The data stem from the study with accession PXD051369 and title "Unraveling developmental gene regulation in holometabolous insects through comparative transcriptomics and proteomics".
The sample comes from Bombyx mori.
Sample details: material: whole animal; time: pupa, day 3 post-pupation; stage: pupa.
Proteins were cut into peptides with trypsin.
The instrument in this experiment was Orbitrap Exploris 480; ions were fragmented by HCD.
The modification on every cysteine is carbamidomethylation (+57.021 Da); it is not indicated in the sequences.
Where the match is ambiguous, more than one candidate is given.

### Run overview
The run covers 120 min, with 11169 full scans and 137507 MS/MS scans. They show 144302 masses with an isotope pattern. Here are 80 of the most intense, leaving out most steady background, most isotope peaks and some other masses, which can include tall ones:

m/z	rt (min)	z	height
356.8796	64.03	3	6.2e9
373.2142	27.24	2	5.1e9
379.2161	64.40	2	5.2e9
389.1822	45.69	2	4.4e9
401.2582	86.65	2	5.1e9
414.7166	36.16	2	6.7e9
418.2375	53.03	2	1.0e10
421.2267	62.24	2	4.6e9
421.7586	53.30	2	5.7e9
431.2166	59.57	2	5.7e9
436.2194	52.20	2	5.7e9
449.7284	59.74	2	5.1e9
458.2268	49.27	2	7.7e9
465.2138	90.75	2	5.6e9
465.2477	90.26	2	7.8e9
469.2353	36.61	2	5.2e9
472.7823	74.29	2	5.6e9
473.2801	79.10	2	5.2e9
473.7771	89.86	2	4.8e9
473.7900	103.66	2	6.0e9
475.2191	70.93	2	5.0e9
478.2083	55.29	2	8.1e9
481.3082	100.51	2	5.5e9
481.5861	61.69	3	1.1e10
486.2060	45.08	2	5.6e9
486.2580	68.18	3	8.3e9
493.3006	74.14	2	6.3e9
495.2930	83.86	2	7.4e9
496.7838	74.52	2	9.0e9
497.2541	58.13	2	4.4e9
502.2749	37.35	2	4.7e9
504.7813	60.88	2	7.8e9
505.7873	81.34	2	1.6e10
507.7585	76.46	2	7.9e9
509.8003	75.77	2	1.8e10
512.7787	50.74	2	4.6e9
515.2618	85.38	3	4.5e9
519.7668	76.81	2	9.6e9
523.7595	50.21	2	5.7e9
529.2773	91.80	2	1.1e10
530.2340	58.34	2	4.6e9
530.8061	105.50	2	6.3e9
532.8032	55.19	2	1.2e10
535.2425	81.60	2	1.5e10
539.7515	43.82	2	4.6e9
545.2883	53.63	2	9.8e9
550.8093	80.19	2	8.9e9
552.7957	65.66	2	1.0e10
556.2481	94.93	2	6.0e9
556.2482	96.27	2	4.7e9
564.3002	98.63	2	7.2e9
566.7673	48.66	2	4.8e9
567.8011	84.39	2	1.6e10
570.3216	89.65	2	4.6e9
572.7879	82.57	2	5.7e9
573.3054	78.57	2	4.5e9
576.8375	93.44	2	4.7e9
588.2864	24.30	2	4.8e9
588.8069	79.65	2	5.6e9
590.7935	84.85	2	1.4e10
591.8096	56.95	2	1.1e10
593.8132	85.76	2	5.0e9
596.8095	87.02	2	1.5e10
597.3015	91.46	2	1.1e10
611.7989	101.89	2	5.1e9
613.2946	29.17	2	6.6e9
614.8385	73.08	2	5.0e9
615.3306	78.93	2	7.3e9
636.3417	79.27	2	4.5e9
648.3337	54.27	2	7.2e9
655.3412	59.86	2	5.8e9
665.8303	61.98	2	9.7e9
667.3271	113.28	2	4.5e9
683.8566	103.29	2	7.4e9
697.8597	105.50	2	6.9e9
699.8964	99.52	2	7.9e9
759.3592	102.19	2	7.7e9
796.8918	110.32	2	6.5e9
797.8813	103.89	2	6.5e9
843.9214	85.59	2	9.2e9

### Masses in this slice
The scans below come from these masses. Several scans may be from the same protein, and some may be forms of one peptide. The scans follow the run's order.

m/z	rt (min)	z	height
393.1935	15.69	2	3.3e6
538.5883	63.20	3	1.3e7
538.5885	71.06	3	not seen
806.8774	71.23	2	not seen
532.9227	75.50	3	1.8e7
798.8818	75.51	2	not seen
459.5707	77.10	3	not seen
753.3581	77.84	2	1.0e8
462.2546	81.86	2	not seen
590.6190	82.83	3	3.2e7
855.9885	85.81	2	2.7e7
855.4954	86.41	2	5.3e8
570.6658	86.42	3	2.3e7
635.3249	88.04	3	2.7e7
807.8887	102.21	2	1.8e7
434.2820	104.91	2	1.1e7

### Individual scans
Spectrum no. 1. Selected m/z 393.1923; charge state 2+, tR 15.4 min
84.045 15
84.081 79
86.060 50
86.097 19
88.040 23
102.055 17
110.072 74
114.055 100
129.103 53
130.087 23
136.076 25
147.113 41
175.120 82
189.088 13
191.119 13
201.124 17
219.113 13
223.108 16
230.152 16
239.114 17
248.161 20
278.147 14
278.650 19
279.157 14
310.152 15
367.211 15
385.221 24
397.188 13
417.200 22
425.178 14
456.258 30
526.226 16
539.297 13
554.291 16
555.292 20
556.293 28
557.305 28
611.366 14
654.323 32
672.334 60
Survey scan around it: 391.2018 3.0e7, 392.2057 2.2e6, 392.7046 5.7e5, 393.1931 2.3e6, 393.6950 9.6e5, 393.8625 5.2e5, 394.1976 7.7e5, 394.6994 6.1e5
Putative peptide: (ac)-ADTAHTK
P(correct): 0.99
Peaks accounted for:
mz,ion
84.081,imm K-NH3
86.060,a_1
88.040,imm D
110.072,imm H
114.055,b_1
129.103,y_1-H2O
130.087,y_1-NH3
147.113,y_1
230.152,y_2-H2O
239.114,HT internal
248.161,y_2
279.157,y_5++
310.152,TAH internal
367.211,y_3-H2O
385.221,y_3
425.178,DTAH internal
456.258,y_4
539.297,y_5-H2O
557.305,y_5
654.323,y_6-H2O
672.334,y_6

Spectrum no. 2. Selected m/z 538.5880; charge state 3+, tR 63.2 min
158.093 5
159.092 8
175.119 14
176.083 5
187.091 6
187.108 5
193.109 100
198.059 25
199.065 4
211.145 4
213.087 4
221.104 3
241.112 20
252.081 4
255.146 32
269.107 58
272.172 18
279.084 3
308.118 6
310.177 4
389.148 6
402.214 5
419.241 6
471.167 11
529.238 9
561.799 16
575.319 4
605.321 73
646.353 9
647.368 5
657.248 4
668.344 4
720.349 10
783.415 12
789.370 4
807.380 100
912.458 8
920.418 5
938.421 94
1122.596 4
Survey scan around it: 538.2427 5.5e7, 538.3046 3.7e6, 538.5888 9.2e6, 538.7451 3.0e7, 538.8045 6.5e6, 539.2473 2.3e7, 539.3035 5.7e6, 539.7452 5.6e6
Putative peptide: M(ox)MPDPLEHATGLER via the M+1 peak
P(correct): 0.45
Could also be: MM(ox)PDPLEHATGLER via the M+1 peak [0.45]
Positional isomers that this scan does not fully resolve.
Peaks accounted for (first sequence):
mz,ion
158.093,y_1-NH3
175.119,y_1
279.084,b_2
561.799,y_10++
575.319,y_5
646.353,y_6
783.415,y_7
912.458,y_8
1122.596,y_10

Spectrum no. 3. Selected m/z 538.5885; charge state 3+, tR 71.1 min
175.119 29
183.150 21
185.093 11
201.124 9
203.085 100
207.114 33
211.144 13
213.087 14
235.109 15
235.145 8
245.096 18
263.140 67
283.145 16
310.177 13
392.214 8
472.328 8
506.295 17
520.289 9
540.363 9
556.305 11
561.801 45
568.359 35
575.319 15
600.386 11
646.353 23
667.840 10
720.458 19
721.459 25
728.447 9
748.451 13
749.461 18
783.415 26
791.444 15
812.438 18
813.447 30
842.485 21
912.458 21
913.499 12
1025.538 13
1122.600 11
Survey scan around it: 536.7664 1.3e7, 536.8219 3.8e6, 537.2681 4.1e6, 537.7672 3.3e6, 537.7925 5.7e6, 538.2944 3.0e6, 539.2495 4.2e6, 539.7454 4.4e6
Putative peptide: MM(ox)PDPLEHATGLER via the M+1 peak
P(correct): 0.55
Could also be: M(ox)MPDPLEHATGLER via the M+1 peak [0.40]
Positional isomers that this scan does not fully resolve.
Peaks accounted for (first sequence):
mz,ion
175.119,y_1
392.214,y_7++
561.801,y_10++
575.319,y_5
646.353,y_6
667.840,y_12++
783.415,y_7
912.458,y_8
1025.538,y_9
1122.600,y_10

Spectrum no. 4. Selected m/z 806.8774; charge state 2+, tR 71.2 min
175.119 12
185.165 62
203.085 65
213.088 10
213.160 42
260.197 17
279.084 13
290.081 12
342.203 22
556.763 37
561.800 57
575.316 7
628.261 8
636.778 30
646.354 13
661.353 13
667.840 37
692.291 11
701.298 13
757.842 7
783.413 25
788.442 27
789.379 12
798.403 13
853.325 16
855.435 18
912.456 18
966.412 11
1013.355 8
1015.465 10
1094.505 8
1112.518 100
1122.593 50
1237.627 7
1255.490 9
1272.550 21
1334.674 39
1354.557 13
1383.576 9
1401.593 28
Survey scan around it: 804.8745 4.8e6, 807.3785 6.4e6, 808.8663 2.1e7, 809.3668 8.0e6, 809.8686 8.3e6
Putative peptide: MM(ox)PDPLEHATGLER
P(correct): 0.60
Could also be: M(ox)MPDPLEHATGLER [0.35]
Positional isomers that this scan does not fully resolve.
Peaks accounted for (first sequence):
mz,ion
175.119,y_1
279.084,b_2
561.800,y_10++
575.316,y_5
646.354,y_6
667.840,y_12++
701.298,b_6
783.413,y_7
912.456,y_8
1122.593,y_10
1237.627,y_11
1334.674,y_12

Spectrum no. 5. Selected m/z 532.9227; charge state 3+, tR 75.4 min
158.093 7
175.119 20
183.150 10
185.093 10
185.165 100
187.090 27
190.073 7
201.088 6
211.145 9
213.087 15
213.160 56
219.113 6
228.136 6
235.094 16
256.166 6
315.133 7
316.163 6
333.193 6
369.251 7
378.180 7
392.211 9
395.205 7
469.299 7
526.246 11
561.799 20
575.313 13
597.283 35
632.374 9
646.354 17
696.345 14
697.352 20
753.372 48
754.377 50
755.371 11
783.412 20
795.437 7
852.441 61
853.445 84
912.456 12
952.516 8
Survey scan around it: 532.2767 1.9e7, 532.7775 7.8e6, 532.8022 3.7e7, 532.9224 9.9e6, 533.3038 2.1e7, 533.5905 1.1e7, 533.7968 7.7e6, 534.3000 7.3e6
Putative peptide: MMPDPLEHATGLER
P(correct): 0.90
Peaks accounted for:
mz,ion
158.093,y_1-NH3
175.119,y_1
235.094,a_2
392.211,y_7++
561.799,y_10++
575.313,y_5
646.354,y_6
783.412,y_7
912.456,y_8
Probably mixed in: LVVGVAMYGR/2 at m/z 532.80, with b_2 213.160, b_4 369.251, y_3 395.205, y_4 526.246, y_5 597.283, y_7 753.372, y_8 852.441

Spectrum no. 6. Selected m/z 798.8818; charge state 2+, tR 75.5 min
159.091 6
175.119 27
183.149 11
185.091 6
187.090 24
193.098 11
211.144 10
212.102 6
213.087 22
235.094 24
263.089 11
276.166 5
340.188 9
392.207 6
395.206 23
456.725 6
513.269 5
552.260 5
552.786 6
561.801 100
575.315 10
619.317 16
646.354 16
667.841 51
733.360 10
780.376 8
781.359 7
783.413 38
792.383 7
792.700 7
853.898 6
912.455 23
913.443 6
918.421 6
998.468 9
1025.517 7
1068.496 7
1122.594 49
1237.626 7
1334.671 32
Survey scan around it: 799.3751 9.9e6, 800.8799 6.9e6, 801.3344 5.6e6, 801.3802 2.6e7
Same neutral mass as scan 5, at another charge and at about the same time. Recurring here: scan 5's y_1, y_5, y_6, y_7, y_7++, y_8 and y_10++.
Putative peptide: MMPDPLEHATGLER
P(correct): 0.99
Peaks accounted for:
mz,ion
175.119,y_1
183.149,PL-CO internal
185.091,PD-CO internal
211.144,PL internal
213.087,PD internal
235.094,a_2
263.089,b_2
340.188,PLE internal
392.207,y_7++
513.269,y_9++
561.801,y_10++
575.315,y_5
619.317,y_11++
646.354,y_6
667.841,y_12++
733.360,y_13++
783.413,y_7
912.455,y_8
1122.594,y_10
1237.626,y_11
1334.671,y_12

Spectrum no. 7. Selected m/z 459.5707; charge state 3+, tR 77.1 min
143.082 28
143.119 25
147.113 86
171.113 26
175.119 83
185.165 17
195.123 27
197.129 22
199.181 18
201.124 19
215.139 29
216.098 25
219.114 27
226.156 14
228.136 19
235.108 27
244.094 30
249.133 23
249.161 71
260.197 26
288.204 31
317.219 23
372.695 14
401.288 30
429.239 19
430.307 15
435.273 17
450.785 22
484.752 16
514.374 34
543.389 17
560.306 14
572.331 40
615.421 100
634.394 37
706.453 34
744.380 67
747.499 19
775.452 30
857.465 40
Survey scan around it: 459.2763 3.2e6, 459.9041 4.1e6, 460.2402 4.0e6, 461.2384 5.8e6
Putative peptide: YLNELGDHFLR
P(correct): 0.99
Peaks accounted for:
mz,ion
175.119,y_1
249.161,a_2
288.204,y_2
372.695,y_6++
429.239,y_7++
435.273,y_3
484.752,y_8-H2O++
572.331,y_4
744.380,y_6
857.465,y_7

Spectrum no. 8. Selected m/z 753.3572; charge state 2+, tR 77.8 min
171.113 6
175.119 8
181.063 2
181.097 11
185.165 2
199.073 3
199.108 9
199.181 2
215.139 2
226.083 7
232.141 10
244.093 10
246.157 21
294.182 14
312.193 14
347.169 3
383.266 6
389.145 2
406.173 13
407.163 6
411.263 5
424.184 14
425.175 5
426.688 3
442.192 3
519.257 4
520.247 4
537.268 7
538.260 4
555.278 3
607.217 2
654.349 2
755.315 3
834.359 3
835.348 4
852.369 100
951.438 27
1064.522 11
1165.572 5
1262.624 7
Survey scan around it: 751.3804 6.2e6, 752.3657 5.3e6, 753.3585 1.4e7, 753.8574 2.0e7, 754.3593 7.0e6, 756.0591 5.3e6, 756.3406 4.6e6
Putative peptide: ENPTLVPSCFDAR
P(correct): 0.99
Peaks accounted for:
mz,ion
171.113,PT-CO internal
175.119,y_1
181.097,PT-H2O internal
199.108,PT internal
215.139,TL internal
226.083,b_2-H2O
244.093,b_2
246.157,y_2
294.182,PTL-H2O internal
312.193,PTL internal
411.263,PTLV internal
424.184,b_4-H2O
426.688,y_7++
442.192,b_4
537.268,b_5-H2O
555.278,b_5
607.217,PSCFD internal
654.349,b_6
755.315,y_6
834.359,y_7-H2O
835.348,y_7-NH3
852.369,y_7
951.438,y_8
1064.522,y_9
1165.572,y_10
1262.624,y_11

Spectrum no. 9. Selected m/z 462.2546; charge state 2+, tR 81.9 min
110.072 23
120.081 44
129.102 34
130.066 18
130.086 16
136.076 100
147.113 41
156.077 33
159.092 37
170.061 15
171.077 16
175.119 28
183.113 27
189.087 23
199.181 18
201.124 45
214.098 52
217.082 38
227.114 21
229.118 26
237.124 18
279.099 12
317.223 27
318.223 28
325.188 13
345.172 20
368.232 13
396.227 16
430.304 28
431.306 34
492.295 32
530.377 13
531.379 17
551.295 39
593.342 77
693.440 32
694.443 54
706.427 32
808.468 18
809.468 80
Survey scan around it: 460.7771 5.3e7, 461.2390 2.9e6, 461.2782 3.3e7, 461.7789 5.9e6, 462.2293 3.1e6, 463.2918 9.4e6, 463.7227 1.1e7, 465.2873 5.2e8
Putative peptide: TDITGFLR via the M+1 peak
P(correct): 0.98
Peaks accounted for:
mz,ion
120.081,imm F
175.119,y_1
189.087,a_2
217.082,b_2
492.295,y_4
593.342,y_5
706.427,y_6

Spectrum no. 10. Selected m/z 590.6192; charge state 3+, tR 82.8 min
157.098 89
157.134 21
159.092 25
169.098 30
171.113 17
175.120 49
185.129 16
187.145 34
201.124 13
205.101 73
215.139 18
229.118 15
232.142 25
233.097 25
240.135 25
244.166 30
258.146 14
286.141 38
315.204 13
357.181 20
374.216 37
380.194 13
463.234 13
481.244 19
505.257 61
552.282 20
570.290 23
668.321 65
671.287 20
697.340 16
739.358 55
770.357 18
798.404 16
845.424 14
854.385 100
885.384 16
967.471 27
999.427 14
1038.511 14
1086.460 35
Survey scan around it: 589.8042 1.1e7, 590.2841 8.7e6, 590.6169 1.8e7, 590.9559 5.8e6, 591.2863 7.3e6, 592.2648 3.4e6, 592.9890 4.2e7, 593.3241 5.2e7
Putative peptide: no reliable match
Part of the spectrum fits: TMPAAGTTAIDAYMAQR/3 at m/z 590.29, with y_1 175.120, b_2 233.097, y_3 374.216, y_4 505.257, y_5 668.321, y_6 739.358, y_7 854.385, y_8 967.471, y_9 1038.511

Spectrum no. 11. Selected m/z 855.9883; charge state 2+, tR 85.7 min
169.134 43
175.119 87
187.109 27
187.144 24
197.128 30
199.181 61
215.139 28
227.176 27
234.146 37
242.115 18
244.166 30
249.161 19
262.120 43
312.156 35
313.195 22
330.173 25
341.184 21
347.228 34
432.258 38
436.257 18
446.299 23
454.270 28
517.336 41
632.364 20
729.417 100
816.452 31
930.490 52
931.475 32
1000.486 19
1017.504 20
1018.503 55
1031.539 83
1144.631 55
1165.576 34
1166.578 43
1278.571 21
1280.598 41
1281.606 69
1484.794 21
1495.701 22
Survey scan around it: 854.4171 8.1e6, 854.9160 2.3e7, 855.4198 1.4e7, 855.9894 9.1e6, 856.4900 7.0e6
Putative peptide: ILSGPVLTNSPN(deam)AVLSK
P(correct): 0.99
Peaks accounted for:
mz,ion
199.181,a_2
227.176,b_2
234.146,y_2
242.115,SGP internal
341.184,SGPV internal
347.228,y_3
446.299,y_4
517.336,y_5
632.364,y_6
729.417,y_7
816.452,y_8
930.490,y_9
1031.539,y_10
1144.631,y_11
1484.794,y_15

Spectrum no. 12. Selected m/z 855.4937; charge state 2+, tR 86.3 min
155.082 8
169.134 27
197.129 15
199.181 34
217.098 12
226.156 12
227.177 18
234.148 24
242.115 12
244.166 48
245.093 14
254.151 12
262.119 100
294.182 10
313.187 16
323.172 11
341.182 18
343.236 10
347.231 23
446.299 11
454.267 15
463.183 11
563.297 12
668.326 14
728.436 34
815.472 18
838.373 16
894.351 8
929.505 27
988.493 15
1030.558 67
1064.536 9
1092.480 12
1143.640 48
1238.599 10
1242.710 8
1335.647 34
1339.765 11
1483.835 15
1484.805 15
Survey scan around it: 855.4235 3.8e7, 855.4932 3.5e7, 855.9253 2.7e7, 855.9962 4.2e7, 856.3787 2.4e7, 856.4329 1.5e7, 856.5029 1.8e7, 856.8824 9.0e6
Relative to scan 11, this peptide measures about 0.99 Da lighter. Shared peaks include that scan's b_2, y_2, y_3 and y_4. Shifted by that mass: scan 11's y_7 to 728.436, y_8 to 815.472, y_9 to 929.505, y_10 to 1030.558, y_11 to 1143.640.
Putative peptide: ILSGPVLTNSPNAVLSK
P(correct): 0.99
Peaks accounted for:
mz,ion
155.082,GP internal
169.134,PV-CO internal
197.129,PV internal
199.181,a_2
227.177,b_2
234.148,y_2
242.115,SGP internal
254.151,GPV internal
341.182,SGPV internal
347.231,y_3
446.299,y_4
728.436,y_7
815.472,y_8
929.505,y_9
1030.558,y_10
1143.640,y_11
1242.710,y_12
1339.765,y_13
1483.835,y_15

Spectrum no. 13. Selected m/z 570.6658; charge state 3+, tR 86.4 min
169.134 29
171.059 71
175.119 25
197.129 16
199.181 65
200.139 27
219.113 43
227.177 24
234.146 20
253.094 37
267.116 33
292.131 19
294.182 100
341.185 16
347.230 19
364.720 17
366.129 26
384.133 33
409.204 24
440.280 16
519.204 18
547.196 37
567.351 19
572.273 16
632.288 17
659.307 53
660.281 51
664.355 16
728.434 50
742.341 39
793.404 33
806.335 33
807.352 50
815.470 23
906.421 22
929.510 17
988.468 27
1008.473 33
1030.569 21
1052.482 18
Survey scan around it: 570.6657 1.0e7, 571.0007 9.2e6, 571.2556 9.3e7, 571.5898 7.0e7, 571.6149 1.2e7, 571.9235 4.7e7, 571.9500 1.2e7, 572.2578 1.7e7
Same neutral mass as scan 12, in a different charge state and at about the same time. The peaks in common include that scan's b_2, y_2, y_3, y_7, y_8, y_9 and y_10.
Putative peptide: ILSGPVLTNSPNAVLSK
P(correct): 0.99
Peaks accounted for:
mz,ion
199.181,a_2
227.177,b_2
234.146,y_2
341.185,SGPV internal
347.230,y_3
364.720,y_7++
567.351,b_6
728.434,y_7
815.470,y_8
929.510,y_9
1030.569,y_10
Probably mixed in: YMDHIFVM(ox)SYDFK/3 at m/z 571.25, with y_2 294.182, b_4 547.196, y_4 572.273, y_5 659.307, b_5 660.281, b_6 807.352, b_7 906.421, y_8 1052.482

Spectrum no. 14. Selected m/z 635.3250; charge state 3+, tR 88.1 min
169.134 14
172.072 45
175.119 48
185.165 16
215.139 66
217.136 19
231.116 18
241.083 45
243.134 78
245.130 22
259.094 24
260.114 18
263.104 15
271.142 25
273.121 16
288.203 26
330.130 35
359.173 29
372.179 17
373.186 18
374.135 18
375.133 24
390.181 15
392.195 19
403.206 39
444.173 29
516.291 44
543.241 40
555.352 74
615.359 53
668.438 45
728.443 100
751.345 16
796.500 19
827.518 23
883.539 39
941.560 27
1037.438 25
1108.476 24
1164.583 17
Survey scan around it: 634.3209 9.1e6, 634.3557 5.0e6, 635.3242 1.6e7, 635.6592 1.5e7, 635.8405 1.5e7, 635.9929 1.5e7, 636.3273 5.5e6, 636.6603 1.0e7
Putative peptide: KELLALQAGNDDPFNMK
P(correct): 0.90
Peaks accounted for:
mz,ion
392.195,y_3
555.352,b_5
668.438,b_6
751.345,y_6
796.500,b_7
1037.438,y_9
1108.476,y_10

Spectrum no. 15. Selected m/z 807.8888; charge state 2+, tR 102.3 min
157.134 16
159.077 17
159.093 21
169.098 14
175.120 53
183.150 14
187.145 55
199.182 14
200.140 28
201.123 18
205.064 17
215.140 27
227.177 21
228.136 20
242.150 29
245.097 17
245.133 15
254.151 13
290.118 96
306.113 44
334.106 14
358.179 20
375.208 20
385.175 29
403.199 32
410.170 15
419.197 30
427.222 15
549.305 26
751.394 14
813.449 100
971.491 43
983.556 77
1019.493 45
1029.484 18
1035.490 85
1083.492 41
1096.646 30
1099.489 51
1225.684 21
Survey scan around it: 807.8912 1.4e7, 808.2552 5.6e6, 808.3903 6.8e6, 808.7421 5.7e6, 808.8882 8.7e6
Putative peptide: NLEEVYDYWGGIR via the M+1 peak
P(correct): 0.35
Peaks accounted for:
mz,ion
159.093,imm W
175.120,y_1
200.140,a_2
228.136,b_2
751.394,y_6
1029.484,y_8

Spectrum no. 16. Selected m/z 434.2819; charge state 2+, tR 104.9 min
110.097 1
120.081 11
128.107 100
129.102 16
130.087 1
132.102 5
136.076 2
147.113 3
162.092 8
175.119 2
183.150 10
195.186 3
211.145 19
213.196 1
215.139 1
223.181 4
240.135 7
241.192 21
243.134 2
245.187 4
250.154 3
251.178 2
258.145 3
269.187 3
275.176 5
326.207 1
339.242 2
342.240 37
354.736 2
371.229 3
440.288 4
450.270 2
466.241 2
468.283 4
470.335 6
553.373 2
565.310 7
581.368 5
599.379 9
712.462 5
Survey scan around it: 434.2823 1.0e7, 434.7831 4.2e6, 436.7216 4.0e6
Putative peptide: (ac)-LIEKPLL
P(correct): 0.90
Peaks accounted for:
mz,ion
128.107,a_1
132.102,y_1
183.150,PL-CO internal
211.145,PL internal
215.139,IE-CO internal
240.135,EK-H2O internal
241.192,a_2
243.134,IE internal
245.187,y_2
251.178,b_2-H2O
258.145,EK internal
269.187,b_2
339.242,KPL internal
342.240,y_3
371.229,IEK internal
468.283,IEKP internal
470.335,y_4
581.368,y_5-H2O
599.379,y_5
712.462,y_6

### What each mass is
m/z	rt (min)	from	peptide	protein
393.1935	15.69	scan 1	(ac)-ADTAHTK	Glutamine synthetase (A0A8R2DLY4)
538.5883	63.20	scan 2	M(ox)MPDPLEHATGLER via the M+1 peak (site uncertain)	Cytochrome c oxidase polypeptide Vb (Q1HPX0)
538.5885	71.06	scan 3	MM(ox)PDPLEHATGLER via the M+1 peak (site uncertain)	Cytochrome c oxidase polypeptide Vb (Q1HPX0)
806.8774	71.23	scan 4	MM(ox)PDPLEHATGLER (site uncertain)	Cytochrome c oxidase polypeptide Vb (Q1HPX0)
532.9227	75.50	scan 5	MMPDPLEHATGLER	Cytochrome c oxidase polypeptide Vb (Q1HPX0)
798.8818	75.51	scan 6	MMPDPLEHATGLER	Cytochrome c oxidase polypeptide Vb (Q1HPX0)
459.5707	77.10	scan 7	YLNELGDHFLR	SRCR domain-containing protein (A0A8R2M0K7)
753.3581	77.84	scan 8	ENPTLVPSCFDAR	Cytochrome c oxidase polypeptide Vb (Q1HPX0)
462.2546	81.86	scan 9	TDITGFLR via the M+1 peak	SRCR domain-containing protein (A0A8R2M0K7)
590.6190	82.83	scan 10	no label	-
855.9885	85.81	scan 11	ILSGPVLTNSPN(deam)AVLSK	Glutamine synthetase (A0A8R2DLY4)
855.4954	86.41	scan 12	ILSGPVLTNSPNAVLSK	Glutamine synthetase (A0A8R2DLY4)
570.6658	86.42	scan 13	ILSGPVLTNSPNAVLSK	Glutamine synthetase (A0A8R2DLY4)
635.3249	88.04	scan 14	KELLALQAGNDDPFNMK	Cytochrome c oxidase polypeptide Vb (Q1HPX0)
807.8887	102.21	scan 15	NLEEVYDYWGGIR via the M+1 peak (only a guess)	SRCR domain-containing protein (A0A8R2M0K7), if the peptide is right
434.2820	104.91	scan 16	(ac)-LIEKPLL	Cytochrome c oxidase polypeptide Vb (Q1HPX0)

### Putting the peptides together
- Scans 1, 11, 12 and 13: 2 peptides of Glutamine synthetase (A0A8R2DLY4). These scans cover residues 2-8 and 15-31 of its 446 residues.
- Scans 2, 3, 4, 5, 6, 8, 14 and 16: 4 peptides of Cytochrome c oxidase polypeptide Vb (100134926, Q1HPX0). These scans cover residues 30-60, 70-82 and 116-122 of its 122 residues.
- Scans 7 and 9: 2 peptides of SRCR domain-containing protein (A0A8R2M0K7). These scans cover residues 500-507 and 1411-1421 of its 3022 residues. Scan 15 may belong here too.